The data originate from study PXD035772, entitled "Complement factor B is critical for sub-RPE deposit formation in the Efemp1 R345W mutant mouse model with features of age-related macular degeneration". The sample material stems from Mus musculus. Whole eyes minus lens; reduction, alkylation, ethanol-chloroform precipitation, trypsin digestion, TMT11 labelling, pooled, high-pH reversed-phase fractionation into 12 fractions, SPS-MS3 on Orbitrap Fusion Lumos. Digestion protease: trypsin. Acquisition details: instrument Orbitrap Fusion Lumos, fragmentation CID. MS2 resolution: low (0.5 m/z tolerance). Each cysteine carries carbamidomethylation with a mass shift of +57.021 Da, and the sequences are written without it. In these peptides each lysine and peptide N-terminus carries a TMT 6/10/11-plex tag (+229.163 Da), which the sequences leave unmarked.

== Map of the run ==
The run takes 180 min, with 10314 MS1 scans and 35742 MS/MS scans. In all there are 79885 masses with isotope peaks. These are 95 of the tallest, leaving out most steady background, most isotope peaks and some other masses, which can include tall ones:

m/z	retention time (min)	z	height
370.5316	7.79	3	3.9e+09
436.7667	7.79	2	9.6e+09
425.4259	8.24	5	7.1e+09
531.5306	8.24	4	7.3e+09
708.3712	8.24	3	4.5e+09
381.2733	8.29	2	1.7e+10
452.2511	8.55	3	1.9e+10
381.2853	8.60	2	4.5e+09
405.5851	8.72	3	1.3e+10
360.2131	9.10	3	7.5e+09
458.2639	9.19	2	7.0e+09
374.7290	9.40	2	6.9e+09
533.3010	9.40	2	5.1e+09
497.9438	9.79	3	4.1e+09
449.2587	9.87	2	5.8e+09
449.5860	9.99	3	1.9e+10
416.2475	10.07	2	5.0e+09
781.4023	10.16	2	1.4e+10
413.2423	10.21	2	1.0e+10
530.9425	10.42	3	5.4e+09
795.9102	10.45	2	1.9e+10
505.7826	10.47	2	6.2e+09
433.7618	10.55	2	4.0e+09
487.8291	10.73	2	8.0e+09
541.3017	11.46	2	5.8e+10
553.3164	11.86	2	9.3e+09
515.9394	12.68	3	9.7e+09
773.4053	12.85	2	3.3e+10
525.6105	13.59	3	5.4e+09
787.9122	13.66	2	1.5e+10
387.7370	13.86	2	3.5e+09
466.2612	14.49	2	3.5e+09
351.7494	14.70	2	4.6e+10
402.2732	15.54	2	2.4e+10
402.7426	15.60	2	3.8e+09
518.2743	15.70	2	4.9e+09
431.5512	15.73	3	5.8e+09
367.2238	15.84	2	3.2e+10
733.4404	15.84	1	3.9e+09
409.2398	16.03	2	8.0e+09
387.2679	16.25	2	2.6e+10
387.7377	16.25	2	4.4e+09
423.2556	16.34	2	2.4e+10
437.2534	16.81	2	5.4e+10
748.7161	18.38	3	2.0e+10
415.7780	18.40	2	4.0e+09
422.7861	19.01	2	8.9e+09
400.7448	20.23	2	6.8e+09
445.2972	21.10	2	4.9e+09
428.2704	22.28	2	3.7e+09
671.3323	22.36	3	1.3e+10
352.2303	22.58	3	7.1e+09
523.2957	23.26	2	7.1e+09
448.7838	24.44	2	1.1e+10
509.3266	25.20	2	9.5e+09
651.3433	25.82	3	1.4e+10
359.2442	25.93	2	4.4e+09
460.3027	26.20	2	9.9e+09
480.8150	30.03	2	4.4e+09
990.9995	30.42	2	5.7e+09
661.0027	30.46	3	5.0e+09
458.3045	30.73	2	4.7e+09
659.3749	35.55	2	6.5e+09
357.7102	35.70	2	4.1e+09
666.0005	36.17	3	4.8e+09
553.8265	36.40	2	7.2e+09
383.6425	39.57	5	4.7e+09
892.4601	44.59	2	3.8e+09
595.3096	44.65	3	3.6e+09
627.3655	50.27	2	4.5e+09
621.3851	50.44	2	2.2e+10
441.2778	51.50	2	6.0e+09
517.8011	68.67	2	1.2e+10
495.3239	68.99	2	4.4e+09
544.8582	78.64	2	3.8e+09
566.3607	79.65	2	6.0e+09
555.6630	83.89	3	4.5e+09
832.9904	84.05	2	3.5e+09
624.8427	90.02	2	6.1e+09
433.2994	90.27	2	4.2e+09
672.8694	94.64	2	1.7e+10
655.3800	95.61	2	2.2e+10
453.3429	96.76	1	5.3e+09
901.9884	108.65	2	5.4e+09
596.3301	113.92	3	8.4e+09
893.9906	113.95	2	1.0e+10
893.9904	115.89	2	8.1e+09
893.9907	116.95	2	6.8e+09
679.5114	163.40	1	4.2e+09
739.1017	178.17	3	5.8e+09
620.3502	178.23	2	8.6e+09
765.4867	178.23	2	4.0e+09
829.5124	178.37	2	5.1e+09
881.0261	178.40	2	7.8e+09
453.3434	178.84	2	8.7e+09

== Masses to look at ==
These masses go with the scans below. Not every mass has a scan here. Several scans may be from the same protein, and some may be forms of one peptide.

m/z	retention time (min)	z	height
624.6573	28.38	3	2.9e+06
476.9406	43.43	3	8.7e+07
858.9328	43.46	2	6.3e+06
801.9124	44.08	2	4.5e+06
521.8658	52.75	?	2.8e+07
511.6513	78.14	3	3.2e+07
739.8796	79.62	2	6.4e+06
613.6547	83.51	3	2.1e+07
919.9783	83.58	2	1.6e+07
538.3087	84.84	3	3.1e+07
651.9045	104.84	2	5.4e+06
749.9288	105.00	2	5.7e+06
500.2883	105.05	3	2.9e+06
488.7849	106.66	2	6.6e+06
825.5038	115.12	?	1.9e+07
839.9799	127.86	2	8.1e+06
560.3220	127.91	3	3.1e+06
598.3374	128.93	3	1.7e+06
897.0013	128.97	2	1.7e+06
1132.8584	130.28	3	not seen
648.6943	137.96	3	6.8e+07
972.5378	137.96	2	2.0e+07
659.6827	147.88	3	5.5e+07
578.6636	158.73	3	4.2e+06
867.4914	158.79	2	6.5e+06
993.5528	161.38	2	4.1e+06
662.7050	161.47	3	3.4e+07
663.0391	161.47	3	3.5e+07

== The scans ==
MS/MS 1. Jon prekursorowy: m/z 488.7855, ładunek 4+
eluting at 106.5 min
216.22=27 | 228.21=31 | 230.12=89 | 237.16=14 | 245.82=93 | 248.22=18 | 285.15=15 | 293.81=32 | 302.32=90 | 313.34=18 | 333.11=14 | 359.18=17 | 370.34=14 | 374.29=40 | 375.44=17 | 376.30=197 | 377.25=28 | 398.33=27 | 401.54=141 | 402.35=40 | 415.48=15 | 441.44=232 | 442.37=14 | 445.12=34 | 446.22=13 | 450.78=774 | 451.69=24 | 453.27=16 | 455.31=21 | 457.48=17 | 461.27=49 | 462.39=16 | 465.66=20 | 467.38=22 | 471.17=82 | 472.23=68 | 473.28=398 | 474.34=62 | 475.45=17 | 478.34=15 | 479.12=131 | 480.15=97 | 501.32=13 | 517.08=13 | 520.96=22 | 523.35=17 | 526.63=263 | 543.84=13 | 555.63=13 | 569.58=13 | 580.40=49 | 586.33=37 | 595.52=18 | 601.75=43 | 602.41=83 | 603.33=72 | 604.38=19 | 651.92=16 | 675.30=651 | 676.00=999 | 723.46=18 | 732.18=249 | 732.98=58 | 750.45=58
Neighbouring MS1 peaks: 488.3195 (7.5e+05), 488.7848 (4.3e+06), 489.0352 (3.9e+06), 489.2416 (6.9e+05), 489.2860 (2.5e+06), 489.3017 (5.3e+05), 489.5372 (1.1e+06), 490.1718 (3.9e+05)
Peak assignments: no assignments
Candidate peptides: unknown

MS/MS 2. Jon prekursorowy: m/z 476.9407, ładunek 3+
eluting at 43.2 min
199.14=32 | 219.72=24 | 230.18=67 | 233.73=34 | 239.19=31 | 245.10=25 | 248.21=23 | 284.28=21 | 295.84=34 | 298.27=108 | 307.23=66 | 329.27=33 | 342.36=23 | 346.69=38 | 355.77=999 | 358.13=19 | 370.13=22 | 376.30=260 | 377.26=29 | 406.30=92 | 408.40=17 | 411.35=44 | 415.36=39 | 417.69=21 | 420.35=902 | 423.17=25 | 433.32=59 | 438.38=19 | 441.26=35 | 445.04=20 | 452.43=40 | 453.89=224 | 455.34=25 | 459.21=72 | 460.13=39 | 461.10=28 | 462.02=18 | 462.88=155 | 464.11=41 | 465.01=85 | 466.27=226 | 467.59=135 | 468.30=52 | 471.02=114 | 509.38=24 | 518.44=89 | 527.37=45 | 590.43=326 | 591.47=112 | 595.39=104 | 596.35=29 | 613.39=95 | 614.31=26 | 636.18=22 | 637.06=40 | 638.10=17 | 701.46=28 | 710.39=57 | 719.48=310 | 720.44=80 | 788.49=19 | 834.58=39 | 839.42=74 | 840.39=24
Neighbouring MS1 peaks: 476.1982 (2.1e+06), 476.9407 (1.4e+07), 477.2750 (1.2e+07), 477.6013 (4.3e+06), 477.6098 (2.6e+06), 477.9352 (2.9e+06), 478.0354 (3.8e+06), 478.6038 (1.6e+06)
Peak assignments:
- y1, 376.30
- y3, 590.43
- y4, 719.48
- y5, 834.58
- b1, 329.27
- b2, 466.27
- b3, 595.39
- b3 2+, 298.27
- b4, 710.39
- b4 2+, 355.77
- b5, 839.42
- b5 2+, 420.35
- b7 2+, 527.37
- b7-H2O 2+, 518.44
- precursor-H2O 3+, 471.02
- y1 M+1, 377.26
- y3 M+1, 591.47
- b3 M+1, 596.35
- y4 M+1, 720.44
- b5 M+1, 840.39
Candidate peptides:
1) VHEN[+0.9840]EITK, 0.99

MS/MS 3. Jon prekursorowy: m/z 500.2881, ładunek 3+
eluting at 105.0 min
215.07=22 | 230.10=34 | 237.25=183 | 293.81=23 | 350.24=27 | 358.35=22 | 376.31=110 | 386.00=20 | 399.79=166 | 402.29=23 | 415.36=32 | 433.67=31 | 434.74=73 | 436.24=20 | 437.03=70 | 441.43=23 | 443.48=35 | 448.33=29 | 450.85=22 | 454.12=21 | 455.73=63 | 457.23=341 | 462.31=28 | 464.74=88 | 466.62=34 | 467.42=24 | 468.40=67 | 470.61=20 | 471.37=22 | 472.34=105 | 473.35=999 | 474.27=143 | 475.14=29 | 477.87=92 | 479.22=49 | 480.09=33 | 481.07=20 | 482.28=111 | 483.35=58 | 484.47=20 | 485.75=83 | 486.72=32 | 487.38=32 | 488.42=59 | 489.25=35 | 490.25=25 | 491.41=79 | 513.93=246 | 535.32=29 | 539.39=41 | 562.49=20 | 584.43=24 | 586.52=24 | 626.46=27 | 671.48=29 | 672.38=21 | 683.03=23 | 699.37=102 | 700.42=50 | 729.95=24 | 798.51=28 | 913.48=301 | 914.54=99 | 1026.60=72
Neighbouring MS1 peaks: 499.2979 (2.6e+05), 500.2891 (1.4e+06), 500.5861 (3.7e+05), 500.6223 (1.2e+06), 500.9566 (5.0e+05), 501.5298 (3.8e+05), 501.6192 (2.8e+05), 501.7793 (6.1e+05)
Peak assignments:
- y1, 376.31
- y2, 473.35
- y3, 586.52
- b5, 699.37
- b5 2+, 350.24
- b6, 798.51
- b6 2+, 399.79
- b7, 913.48
- b7 2+, 457.23
- y2 2+ or b3 2+, 237.25
- b8 2+ or y7 2+, 513.93
- y2 M+1, 474.27
- b5 M+1, 700.42
- b7 M+1, 914.54
Candidate peptides:
1) GEGPEVDIPK, 0.99

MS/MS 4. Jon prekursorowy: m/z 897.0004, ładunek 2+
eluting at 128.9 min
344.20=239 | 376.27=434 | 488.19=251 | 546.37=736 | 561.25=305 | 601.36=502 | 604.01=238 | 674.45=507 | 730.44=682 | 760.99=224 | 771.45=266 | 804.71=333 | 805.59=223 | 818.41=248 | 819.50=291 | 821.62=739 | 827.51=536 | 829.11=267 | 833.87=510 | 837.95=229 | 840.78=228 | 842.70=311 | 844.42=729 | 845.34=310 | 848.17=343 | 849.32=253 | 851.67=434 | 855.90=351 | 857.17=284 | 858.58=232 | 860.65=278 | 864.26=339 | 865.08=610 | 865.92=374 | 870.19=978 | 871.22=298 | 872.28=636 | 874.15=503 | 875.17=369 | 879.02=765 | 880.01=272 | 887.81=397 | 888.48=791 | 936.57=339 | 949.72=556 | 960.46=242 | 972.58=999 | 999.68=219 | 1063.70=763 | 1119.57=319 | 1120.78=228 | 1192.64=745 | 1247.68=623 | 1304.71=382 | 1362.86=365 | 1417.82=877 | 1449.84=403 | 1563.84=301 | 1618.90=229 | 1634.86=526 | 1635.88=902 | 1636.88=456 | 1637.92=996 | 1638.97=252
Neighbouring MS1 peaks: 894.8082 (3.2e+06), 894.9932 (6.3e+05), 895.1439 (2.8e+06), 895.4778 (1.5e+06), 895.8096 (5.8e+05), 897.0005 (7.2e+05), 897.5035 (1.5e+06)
Peak assignments:
- y1, 376.27
- y3, 546.37
- y4, 674.45
- y5, 821.62
- y7, 949.72
- y8, 1063.70
- y9, 1192.64
- y11, 1362.86
- y12, 1449.84
- b1, 344.20
- b3, 488.19
- b4, 601.36
- b5, 730.44
- b6, 844.42
- b8, 972.58
- b9, 1119.57
- b10, 1247.68
- b11, 1304.71
- b12, 1417.82
- precursor-H2O 2+, 887.81
- b6 M+1, 845.34
Candidate peptides:
1) NSGIENGAFQGLK, 0.99

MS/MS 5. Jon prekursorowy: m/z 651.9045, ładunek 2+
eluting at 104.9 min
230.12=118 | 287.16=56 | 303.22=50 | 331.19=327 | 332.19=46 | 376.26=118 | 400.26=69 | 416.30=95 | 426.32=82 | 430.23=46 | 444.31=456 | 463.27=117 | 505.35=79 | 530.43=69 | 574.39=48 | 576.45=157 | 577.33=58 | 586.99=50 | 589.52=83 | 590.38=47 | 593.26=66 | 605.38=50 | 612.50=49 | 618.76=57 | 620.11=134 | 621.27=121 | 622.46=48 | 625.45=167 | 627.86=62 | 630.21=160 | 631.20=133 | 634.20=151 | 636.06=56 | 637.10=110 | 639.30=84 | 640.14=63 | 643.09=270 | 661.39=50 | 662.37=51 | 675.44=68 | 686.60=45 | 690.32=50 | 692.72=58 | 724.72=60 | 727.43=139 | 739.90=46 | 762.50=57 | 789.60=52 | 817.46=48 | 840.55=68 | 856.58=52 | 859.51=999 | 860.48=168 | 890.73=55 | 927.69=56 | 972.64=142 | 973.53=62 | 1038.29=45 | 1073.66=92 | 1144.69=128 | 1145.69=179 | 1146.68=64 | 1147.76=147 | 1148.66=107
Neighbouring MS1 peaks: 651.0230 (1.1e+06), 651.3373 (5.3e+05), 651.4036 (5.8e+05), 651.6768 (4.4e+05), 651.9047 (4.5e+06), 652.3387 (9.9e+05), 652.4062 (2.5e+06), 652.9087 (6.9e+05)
Peak assignments:
- y1, 376.26
- y2, 463.27
- y3, 576.45
- y5, 762.50
- y6, 859.51
- y6 2+, 430.23
- y7, 972.64
- b1, 331.19
- b2, 444.31
- b5, 727.43
- b6, 840.55
- b7, 927.69
- b2-H2O, 426.32
- a1, 303.22
- a2, 416.30
- precursor-H2O 2+, 643.09
- y3 M+1, 577.33
- y6 M+1, 860.48
- y7 M+1, 973.53
Candidate peptides:
1) TLPGELSK, 0.99

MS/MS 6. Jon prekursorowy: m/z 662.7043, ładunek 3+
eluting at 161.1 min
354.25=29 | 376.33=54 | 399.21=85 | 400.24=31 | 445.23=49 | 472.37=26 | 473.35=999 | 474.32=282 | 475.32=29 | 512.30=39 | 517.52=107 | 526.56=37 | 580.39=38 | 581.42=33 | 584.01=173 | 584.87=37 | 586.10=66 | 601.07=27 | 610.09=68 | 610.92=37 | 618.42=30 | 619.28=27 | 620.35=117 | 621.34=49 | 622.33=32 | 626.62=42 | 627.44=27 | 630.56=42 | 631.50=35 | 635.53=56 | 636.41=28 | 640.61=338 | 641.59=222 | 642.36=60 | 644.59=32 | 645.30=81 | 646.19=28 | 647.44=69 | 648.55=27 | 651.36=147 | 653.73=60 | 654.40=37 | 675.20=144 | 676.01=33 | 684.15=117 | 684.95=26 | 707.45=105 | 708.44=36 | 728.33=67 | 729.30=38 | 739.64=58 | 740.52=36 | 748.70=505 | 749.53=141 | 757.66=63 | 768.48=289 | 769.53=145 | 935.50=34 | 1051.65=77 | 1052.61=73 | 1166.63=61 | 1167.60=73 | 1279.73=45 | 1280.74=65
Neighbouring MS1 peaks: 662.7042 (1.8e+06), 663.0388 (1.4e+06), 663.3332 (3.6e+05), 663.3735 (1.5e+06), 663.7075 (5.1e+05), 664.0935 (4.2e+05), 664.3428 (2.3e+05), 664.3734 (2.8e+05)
Peak assignments:
- y1, 376.33
- y2, 473.35
- y3, 620.35
- y4, 707.45
- y4 2+, 354.25
- y6, 935.50
- y9 2+, 610.09
- b6, 768.48
- b9, 1051.65
- b10, 1166.63
- b10 2+, 584.01
- b11, 1279.73
- b11 2+, 640.61
- b12 2+, 684.15
- b12-H2O 2+, 675.20
- b13-H2O 2+, 748.70
- b9-H2O 2+ or y7 2+, 517.52
- y2 M+1, 474.32
- y3 M+1, 621.34
- y4 M+1, 708.44
- b6 M+1, 769.53
Candidate peptides:
1) GPGVDLPSVDLSM[+15.9949]PK, 0.99

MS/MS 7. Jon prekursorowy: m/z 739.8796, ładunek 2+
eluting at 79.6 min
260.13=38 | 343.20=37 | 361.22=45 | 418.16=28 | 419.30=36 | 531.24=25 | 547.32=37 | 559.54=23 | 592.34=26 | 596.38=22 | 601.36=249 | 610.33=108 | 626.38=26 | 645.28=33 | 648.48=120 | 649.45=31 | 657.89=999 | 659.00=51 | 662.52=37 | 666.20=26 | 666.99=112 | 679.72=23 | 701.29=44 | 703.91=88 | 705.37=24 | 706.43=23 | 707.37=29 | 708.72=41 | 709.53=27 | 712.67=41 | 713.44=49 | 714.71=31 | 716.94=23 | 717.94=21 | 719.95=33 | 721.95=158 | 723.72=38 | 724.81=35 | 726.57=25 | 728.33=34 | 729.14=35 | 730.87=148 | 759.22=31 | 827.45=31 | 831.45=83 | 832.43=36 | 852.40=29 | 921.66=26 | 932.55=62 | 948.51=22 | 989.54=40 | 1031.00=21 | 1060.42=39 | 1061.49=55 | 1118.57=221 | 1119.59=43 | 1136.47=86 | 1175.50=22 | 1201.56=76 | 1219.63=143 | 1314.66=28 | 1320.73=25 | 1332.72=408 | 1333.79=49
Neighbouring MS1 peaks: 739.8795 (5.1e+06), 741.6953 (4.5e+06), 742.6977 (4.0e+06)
Peak assignments:
- y2, 260.13
- y3, 361.22
- y5, 547.32
- y6, 648.48
- y10, 948.51
- y12, 1136.47
- b3, 531.24
- b5, 645.28
- b7, 831.45
- b8, 932.55
- b9, 989.54
- b10, 1118.57
- b11, 1219.63
- b12, 1332.72
- b11-H2O, 1201.56
- b12-H2O, 1314.66
- precursor-H2O 2+, 730.87
- y6 M+1, 649.45
- b7 M+1, 832.43
- b12 M+1, 1333.79
Candidate peptides:
1) ISTGGGETGETLQ, 0.99

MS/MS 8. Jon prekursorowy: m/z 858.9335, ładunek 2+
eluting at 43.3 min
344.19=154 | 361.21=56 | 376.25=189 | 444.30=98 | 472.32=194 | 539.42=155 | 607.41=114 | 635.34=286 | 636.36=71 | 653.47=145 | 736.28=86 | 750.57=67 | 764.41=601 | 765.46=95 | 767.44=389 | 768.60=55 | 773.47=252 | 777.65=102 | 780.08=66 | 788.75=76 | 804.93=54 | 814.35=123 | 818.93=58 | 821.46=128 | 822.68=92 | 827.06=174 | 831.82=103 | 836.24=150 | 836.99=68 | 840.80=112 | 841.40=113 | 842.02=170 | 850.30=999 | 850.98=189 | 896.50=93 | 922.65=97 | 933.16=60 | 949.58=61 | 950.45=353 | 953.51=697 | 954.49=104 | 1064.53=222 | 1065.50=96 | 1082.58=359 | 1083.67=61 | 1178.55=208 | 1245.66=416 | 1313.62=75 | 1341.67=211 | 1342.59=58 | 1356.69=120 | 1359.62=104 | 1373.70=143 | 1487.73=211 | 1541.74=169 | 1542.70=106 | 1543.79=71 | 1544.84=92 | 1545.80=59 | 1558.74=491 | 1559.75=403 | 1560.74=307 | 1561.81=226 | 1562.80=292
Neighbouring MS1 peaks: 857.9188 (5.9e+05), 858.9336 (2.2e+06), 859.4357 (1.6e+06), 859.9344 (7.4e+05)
Peak assignments:
- y1, 376.25
- y2, 539.42
- y3, 653.47
- y4, 767.44
- y5, 896.50
- y6, 953.51
- y7, 1082.58
- y8, 1245.66
- y9, 1373.70
- b1, 344.19
- b2, 472.32
- b3, 635.34
- b4, 764.41
- b5, 821.46
- b6, 950.45
- b7, 1064.53
- b8, 1178.55
- b9, 1341.67
- y4-NH3, 750.57
- y9-NH3, 1356.69
- a2, 444.30
- a3, 607.41
- a9, 1313.62
- precursor-H2O 2+, 850.30
- b4 M+1, 765.46
- y4 M+1, 768.60
- y6 M+1, 954.49
- y7 M+1, 1083.67
- b9 M+1, 1342.59
Candidate peptides:
1) NQYEGENNYK, 0.99

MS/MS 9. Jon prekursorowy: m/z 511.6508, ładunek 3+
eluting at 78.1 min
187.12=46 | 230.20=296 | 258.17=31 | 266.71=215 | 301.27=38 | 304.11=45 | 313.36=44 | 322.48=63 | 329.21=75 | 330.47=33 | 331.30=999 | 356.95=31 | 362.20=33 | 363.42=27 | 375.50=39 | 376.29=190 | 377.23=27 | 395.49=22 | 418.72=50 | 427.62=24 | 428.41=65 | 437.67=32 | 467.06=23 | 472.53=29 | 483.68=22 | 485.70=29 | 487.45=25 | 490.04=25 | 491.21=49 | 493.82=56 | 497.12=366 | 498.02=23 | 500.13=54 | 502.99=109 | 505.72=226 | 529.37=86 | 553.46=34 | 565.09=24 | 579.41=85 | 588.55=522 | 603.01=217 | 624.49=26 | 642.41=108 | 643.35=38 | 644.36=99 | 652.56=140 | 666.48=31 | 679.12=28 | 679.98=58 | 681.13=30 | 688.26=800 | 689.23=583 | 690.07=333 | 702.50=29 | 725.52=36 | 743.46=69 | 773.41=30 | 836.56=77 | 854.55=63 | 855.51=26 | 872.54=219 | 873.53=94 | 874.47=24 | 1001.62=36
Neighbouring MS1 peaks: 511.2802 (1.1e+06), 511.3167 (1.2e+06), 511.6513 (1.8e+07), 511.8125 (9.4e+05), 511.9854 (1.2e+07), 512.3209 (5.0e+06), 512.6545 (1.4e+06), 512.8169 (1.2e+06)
Peak assignments:
- y1, 376.29
- y2 2+, 266.71
- y3 2+, 331.30
- y6 2+, 502.99
- y7 2+, 553.46
- y8 2+, 603.01
- b1, 329.21
- b2, 428.41
- b3, 529.37
- b4, 642.41
- b5, 743.46
- b6, 872.54
- b7, 1001.62
- b8 2+, 579.41
- y3-NH3, 644.36
- b4-H2O, 624.49
- b5-H2O, 725.52
- b6-H2O, 854.55
- a1, 301.27
- precursor-H2O 3+, 505.72
- y1 M+1, 377.23
- b6-H2O M+1, 855.51
- b6 M+1, 873.53
Candidate peptides:
1) VVTLTEERK, 0.99

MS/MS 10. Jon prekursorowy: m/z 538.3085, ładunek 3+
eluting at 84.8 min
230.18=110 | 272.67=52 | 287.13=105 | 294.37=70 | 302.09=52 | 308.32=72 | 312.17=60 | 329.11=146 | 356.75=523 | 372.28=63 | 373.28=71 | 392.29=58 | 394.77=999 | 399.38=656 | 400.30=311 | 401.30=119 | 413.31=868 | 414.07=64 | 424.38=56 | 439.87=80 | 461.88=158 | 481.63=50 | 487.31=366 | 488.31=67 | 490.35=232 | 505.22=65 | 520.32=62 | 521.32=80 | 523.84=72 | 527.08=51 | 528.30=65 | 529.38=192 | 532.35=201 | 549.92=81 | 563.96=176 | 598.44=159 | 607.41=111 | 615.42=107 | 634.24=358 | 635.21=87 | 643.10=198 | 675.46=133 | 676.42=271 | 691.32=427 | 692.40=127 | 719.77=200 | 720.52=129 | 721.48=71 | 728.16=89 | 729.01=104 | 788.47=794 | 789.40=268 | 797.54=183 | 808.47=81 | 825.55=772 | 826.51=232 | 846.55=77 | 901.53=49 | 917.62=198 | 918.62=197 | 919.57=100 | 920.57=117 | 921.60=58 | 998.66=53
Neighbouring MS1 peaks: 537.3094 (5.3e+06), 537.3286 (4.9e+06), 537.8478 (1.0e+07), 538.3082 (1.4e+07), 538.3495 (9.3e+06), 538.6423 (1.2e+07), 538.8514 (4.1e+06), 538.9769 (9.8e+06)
Peak assignments:
- y3, 329.11
- y4, 400.30
- y5, 487.31
- y6, 634.24
- y8, 788.47
- y8 2+, 394.77
- y9, 901.53
- y10, 998.66
- b3 2+, 272.67
- b4, 615.42
- b4 2+, 308.32
- b5 2+, 356.75
- b6, 825.55
- b6 2+, 413.31
- b7 2+, 461.88
- b8 2+, 490.35
- b9 2+, 563.96
- b10 2+, 607.41
- b11 2+, 643.10
- y3-NH3, 312.17
- b6-NH3, 808.47
- a6, 797.54
- b10-H2O 2+ or b4-NH3, 598.44
- y7 or b12 2+, 691.32
- precursor-H2O 3+, 532.35
- y4 M+1, 401.30
- y5 M+1, 488.31
- y6 M+1, 635.21
- y8 M+1, 789.40
- b6 M+1, 826.51
Candidate peptides:
1) RASAPLPGFSAPGR, 0.99

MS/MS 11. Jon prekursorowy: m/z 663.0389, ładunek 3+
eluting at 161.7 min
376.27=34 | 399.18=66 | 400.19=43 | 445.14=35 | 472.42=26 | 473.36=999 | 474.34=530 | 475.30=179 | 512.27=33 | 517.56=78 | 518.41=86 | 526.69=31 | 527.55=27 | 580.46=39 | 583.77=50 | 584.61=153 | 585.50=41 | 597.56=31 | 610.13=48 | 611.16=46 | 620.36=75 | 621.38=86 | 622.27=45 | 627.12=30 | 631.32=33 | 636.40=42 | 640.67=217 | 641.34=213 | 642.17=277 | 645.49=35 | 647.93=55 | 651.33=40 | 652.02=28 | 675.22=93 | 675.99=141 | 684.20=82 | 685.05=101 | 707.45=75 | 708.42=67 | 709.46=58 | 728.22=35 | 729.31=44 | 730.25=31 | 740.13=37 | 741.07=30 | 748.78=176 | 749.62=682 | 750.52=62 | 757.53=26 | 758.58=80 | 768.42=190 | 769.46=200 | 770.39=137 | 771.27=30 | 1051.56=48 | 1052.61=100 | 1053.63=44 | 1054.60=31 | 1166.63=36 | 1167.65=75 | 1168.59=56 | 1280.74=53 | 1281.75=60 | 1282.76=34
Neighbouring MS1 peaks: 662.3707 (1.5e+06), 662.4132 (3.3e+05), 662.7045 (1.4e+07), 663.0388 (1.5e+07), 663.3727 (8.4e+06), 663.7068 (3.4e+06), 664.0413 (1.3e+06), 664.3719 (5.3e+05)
Peak assignments:
- y1, 376.27
- y2, 473.36
- y3, 620.36
- y4, 707.45
- y9 2+, 610.13
- b6, 768.42
- b9, 1051.56
- b10, 1166.63
- b11 2+, 640.67
- b12 2+, 684.20
- b13 2+, 757.53
Candidate peptides:
1) GPGVDLPSVDLSM[+15.9949]PK with an M+1 precursor, 0.98

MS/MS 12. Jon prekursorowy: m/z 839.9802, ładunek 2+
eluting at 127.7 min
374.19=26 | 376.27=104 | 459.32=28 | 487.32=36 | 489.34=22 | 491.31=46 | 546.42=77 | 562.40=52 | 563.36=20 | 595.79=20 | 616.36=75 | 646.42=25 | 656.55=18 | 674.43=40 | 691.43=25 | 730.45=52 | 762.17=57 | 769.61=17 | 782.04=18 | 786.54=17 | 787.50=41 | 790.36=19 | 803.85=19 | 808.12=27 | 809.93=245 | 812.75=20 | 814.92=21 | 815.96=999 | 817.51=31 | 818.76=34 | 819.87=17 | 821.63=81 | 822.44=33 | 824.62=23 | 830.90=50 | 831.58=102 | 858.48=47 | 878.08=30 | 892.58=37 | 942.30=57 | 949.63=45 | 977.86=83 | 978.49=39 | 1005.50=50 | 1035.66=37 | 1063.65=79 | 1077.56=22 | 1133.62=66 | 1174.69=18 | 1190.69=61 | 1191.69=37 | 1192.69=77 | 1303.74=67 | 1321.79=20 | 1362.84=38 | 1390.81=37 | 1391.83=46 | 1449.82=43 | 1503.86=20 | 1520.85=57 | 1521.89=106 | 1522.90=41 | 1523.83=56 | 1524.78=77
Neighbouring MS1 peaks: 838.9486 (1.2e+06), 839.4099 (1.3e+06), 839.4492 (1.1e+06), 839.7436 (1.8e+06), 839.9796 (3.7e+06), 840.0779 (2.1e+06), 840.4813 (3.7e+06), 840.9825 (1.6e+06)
Compared with scan 4, this peptide measures about 114.04 Da lighter. Shared peaks include scan 4's y1, y3, y4, y5, y7, y8, y9 and y11. Shifted by that mass: that scan's b3 to 374.19 (b2 here), b4 to 487.32 (b3 here), b5 to 616.36 (b4 here), b6 to 730.45 (b5 here), b8 to 858.48 (b7 here).
Peak assignments:
- y1, 376.27
- y2, 489.34
- y3, 546.42
- y4, 674.43
- y5, 821.63
- y6, 892.58
- y7, 949.63
- y8, 1063.65
- y9, 1192.69
- y11, 1362.84
- b2, 374.19
- b3, 487.32
- b4, 616.36
- b5, 730.45
- b6, 787.50
- b7, 858.48
- b8, 1005.50
- b9, 1133.62
- b10, 1190.69
- b11, 1303.74
- y4-H2O, 656.55
- y9-H2O, 1174.69
- a3, 459.32
- y5 M+1, 822.44
- b10 M+1, 1191.69
Candidate peptides:
1) SGIENGAFQGLK, 0.99

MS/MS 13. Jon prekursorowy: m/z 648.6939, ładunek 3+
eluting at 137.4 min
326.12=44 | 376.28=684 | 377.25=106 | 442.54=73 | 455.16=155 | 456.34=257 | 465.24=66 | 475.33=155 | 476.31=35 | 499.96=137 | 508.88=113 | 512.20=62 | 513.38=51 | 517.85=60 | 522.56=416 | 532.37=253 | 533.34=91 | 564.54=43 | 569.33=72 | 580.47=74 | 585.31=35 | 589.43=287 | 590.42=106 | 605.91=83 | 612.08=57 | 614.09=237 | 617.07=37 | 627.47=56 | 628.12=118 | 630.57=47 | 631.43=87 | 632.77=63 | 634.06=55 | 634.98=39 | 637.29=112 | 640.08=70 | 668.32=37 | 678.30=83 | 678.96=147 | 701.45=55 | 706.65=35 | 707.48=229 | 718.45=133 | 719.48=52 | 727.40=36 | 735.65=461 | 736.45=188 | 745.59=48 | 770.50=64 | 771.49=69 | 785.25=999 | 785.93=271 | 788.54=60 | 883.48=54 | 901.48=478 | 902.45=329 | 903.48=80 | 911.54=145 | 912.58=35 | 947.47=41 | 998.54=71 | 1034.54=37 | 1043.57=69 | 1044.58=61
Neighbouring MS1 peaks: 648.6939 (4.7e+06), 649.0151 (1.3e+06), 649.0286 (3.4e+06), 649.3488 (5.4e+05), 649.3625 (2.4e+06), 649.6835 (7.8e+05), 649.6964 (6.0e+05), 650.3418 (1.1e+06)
Peak assignments:
- y1, 376.28
- y2, 475.33
- y3, 532.37
- y4, 589.43
- y5, 718.45
- y8, 1043.57
- y8 2+, 522.56
- b6, 788.54
- b7, 901.48
- b8, 998.54
- b8 2+, 499.96
- b11 2+, 678.30
- b13 2+, 735.65
- b14 2+, 785.25
- b7-H2O, 883.48
- b10 2+ or y10-NH3 2+, 614.09
- y1 M+1, 377.25
- y2 M+1, 476.31
- y3 M+1, 533.34
- y4 M+1, 590.42
- y5 M+1, 719.48
- b7 M+1, 902.45
Candidate peptides:
1) ADVDASLPEVEGGVK, 0.99

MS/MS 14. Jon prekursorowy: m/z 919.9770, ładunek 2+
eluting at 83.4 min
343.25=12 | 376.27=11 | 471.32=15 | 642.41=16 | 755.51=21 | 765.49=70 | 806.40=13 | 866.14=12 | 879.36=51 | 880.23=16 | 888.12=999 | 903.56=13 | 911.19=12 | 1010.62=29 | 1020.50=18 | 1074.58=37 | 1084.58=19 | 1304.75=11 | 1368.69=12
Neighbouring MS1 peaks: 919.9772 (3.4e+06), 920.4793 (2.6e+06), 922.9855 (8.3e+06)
Peak assignments:
- y1, 376.27
- y5, 765.49
- b1, 343.25
- b2, 471.32
- b4, 642.41
- b5, 755.51
- b8, 1074.58
- y7-NH3, 1010.62
Candidate peptides:
1) LQGNIGM[+15.9949]DACASK, 0.90

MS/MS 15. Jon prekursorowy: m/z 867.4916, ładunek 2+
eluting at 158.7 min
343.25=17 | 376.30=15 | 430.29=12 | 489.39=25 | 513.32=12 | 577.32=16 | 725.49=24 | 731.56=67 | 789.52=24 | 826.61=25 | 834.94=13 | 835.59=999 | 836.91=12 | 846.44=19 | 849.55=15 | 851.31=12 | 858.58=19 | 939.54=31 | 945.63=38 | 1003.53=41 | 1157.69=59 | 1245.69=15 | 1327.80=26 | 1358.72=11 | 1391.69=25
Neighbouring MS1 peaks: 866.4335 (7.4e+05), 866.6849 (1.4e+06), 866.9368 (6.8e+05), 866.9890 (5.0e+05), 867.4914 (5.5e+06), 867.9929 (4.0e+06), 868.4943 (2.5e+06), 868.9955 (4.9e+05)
Peak assignments:
- y1, 376.30
- y2, 489.39
- y4, 731.56
- y6, 945.63
- y8, 1157.69
- y10, 1391.69
- b1, 343.25
- b2, 430.29
- b3, 577.32
- b5, 789.52
- b7, 1003.53
- b9, 1245.69
- b10, 1358.72
Candidate peptides:
1) ISM[+15.9949]PDVDLELK, 0.99

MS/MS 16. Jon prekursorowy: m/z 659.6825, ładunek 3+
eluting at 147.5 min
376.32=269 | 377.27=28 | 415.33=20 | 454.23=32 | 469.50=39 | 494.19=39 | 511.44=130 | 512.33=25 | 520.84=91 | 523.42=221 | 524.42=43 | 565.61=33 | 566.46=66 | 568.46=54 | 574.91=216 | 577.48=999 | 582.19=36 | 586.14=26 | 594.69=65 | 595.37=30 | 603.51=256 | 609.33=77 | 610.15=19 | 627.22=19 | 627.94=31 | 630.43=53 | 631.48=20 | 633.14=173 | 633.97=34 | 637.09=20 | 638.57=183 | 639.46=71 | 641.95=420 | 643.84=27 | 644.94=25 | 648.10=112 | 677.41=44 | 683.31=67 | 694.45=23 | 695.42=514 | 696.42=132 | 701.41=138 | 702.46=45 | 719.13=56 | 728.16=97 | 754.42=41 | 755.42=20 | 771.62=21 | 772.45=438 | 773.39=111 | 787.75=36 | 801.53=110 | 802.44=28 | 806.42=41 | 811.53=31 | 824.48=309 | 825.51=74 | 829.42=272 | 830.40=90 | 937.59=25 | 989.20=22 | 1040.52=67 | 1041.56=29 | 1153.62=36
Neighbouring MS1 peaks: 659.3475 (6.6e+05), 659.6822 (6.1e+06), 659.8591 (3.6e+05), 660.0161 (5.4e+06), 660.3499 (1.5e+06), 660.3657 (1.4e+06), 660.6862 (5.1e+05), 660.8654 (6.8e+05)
Peak assignments:
- y1, 376.32
- y2, 523.42
- y4, 695.42
- y5, 824.48
- y6, 937.59
- y8 2+, 574.91
- y9 2+, 603.51
- b5, 701.41
- b6, 772.45
- b7, 829.42
- b7 2+, 415.33
- b9, 1040.52
- b9 2+, 520.84
- b10, 1153.62
- b10 2+, 577.48
- b11 2+, 641.95
- b13 2+, 728.16
- b14 2+, 801.53
- y4-H2O, 677.41
- y5-H2O, 806.42
- b6-H2O, 754.42
- b11-H2O 2+, 633.14
- y3 or y10 2+, 638.57
- y1 M+1, 377.27
- y2 M+1, 524.42
- y4 M+1, 696.42
- b5 M+1, 702.46
- b6-H2O M+1, 755.42
- b6 M+1, 773.39
- y5 M+1, 825.51
- b7 M+1, 830.40
- b9 M+1, 1041.56
Candidate peptides:
1) GDLDAAGPNLEGDFK, 0.99

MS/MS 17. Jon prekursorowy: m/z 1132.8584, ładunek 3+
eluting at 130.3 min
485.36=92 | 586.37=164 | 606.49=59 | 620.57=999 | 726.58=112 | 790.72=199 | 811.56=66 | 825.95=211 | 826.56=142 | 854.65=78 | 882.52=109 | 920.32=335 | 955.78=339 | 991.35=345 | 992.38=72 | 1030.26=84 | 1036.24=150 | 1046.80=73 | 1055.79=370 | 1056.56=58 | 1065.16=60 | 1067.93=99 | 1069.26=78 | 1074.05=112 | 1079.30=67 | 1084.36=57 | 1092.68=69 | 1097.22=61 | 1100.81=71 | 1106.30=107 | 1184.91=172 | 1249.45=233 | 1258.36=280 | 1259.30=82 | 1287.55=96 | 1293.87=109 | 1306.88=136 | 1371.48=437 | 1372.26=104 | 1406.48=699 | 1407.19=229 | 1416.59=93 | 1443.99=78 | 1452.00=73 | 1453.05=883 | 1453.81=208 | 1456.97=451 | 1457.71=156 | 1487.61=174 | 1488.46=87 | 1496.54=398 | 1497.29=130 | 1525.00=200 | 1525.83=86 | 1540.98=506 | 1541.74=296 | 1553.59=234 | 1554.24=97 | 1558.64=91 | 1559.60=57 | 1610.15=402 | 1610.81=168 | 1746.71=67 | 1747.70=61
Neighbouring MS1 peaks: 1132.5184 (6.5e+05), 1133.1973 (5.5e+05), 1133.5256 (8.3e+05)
Peak assignments:
- y11, 1287.55
- y12, 1416.59
- y13, 1487.61
- y14, 1558.64
- y16, 1746.71
- y22 2+, 1258.36
- y23 2+, 1293.87
- y25 2+, 1406.48
- y26 2+, 1456.97
- y28 2+, 1540.98
- b3, 485.36
- b4, 586.37
- b6, 811.56
- b7, 882.52
- b8 2+, 620.57
- b10, 1452.00
- b10 2+, 726.58
- b12 2+, 790.72
- b13 2+, 825.95
- b14 2+, 854.65
- b15 2+, 920.32
- b16 2+, 955.78
- b17 2+, 991.35
- b18 2+, 1055.79
- b20 2+, 1184.91
- b22 2+, 1306.88
- b23 2+, 1371.48
- b24 2+, 1453.05
- b25 2+, 1496.54
- b26 2+, 1525.00
- b27 2+, 1553.59
- b28 2+, 1610.15
- b18-H2O 2+, 1046.80
- y13 M+1, 1488.46
- y14 M+1, 1559.60
- y16 M+1, 1747.70
Candidate peptides:
1) SPATPQAKPDGAAGMAAEEEEDEYSGGLC, 0.99

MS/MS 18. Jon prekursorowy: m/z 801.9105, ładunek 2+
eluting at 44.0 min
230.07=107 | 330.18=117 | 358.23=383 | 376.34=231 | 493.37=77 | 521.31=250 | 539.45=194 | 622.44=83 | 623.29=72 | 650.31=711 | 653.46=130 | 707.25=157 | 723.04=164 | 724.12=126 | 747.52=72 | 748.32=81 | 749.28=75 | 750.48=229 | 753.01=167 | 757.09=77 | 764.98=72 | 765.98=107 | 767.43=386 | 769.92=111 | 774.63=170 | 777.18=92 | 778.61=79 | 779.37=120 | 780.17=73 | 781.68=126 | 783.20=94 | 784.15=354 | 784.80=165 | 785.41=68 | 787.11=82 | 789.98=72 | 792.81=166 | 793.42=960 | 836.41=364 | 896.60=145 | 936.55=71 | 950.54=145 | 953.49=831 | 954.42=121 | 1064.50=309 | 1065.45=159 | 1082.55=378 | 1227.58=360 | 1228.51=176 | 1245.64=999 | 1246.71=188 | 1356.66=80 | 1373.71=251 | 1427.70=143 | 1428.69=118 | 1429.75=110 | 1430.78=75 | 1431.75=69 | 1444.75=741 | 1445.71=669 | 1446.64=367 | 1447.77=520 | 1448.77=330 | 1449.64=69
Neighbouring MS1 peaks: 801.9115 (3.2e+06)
Against scan 8, this peptide measures about 114.05 Da lighter. The peaks in common include that scan's y1, y2, y3, y4, y5, y6, y7 and y8. Shifted by that mass: scan 8's b2 to 358.23 (b1 here), b3 to 521.31 (b2 here), b4 to 650.31 (b3 here), b5 to 707.25 (b4 here), b6 to 836.41 (b5 here).
Peak assignments:
- y1, 376.34
- y2, 539.45
- y3, 653.46
- y4, 767.43
- y5, 896.60
- y6, 953.49
- y7, 1082.55
- y8, 1245.64
- b1, 358.23
- b2, 521.31
- b3, 650.31
- b4, 707.25
- b5, 836.41
- b6, 950.54
- b7, 1064.50
- b8, 1227.58
- y4-NH3, 750.48
- y6-NH3, 936.55
- a1, 330.18
- a2, 493.37
- a3, 622.44
- precursor-H2O 2+, 792.81
- y6 M+1, 954.42
- b7 M+1, 1065.45
- b8 M+1, 1228.51
- y8 M+1, 1246.71
Candidate peptides:
1) QYEGENNYK, 0.99

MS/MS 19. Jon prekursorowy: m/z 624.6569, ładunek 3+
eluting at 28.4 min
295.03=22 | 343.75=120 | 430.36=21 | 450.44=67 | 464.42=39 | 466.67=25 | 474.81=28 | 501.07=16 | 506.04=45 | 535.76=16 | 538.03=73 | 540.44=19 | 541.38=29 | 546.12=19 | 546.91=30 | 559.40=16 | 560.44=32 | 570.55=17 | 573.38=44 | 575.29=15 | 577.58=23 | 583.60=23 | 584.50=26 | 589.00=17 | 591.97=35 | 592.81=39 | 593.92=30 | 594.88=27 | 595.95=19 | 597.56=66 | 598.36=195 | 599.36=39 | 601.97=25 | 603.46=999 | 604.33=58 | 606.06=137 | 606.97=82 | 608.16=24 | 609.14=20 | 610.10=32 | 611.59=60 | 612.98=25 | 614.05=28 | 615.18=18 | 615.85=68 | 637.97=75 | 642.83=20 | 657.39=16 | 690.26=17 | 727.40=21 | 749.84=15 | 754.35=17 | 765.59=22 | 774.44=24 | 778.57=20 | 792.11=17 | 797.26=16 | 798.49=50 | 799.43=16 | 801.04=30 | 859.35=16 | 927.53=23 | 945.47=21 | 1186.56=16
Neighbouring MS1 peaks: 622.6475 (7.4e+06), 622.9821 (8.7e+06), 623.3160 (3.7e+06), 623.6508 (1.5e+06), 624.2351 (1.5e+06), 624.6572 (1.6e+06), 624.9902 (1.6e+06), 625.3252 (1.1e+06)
Peak assignments:
- y4, 430.36
- y6, 598.36
- y7, 727.40
- y8, 798.49
- y9, 945.47
- b4 2+, 343.75
- b7, 927.53
- b8 2+, 538.03
- b9 2+, 573.38
- b10 2+, 637.97
- b13 2+, 765.59
- b14 2+, 801.04
- y6 M+1, 599.36
- y8 M+1, 799.43
Candidate peptides:
1) RQGDAGIM[+15.9949]AEPASAPR, 0.99

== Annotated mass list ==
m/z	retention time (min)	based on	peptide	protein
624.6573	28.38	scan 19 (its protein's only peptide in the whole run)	RQGDAGIM[+15.9949]AEPASAPR	Uncharacterized protein C9orf40 homolog (Q8VCE4) (rests on one peptide)
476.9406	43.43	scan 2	VHEN[+0.9840]EITK	Dcn
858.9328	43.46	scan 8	NQYEGENNYK	Obp1b
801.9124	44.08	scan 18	QYEGENNYK	Obp1b
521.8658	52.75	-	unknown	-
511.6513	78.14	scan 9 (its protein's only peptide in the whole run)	VVTLTEERK	Cox4i2 (rests on one peptide)
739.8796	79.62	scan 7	ISTGGGETGETLQ	Postn
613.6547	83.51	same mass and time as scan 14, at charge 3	LQGNIGM[+15.9949]DACASK	Ahnak
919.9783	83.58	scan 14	LQGNIGM[+15.9949]DACASK	Ahnak
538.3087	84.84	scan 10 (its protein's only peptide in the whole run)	RASAPLPGFSAPGR	Hspb6 (rests on one peptide)
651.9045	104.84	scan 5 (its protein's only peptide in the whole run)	TLPGELSK	Nop2 (rests on one peptide)
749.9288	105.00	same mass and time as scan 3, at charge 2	GEGPEVDIPK	Ahnak
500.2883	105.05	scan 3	GEGPEVDIPK	Ahnak
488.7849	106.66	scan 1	unknown	-
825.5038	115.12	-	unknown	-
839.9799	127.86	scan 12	SGIENGAFQGLK	Dcn
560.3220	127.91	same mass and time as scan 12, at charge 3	SGIENGAFQGLK	Dcn
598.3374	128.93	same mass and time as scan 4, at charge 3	NSGIENGAFQGLK	Dcn
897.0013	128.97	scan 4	NSGIENGAFQGLK	Dcn
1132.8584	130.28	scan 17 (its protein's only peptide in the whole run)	SPATPQAKPDGAAGMAAEEEEDEYSGGLC	Napg (rests on one peptide)
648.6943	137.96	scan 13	ADVDASLPEVEGGVK	Ahnak
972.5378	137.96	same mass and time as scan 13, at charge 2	ADVDASLPEVEGGVK	Ahnak
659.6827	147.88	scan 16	GDLDAAGPNLEGDFK	Ahnak
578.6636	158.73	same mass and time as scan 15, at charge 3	ISM[+15.9949]PDVDLELK	Ahnak
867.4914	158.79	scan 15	ISM[+15.9949]PDVDLELK	Ahnak
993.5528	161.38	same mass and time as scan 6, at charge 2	GPGVDLPSVDLSM[+15.9949]PK	Ahnak
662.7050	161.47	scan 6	GPGVDLPSVDLSM[+15.9949]PK	Ahnak
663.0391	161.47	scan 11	GPGVDLPSVDLSM[+15.9949]PK with an M+1 precursor	Ahnak

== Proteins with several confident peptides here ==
- Scans 2, 4 and 12: 3 peptides of Decorin (Dcn, P28654). These scans cover residues 152-159 and 183-195 of its 354 residues.
- Scans 3, 6, 11, 13, 14, 15 and 16: 6 peptides of AHNAK nucleoprotein (Ahnak, E9Q616). These scans cover residues 397-409, 1462-1476, 1520-1529, 3159-3173, 4627-4637 and 5062-5076 of its 5656 residues.
- Scans 8 and 18: 2 peptides of Odorant-binding protein 1b (Obp1b, A2AEP0). These scans cover residues 94-103 of its 171 residues.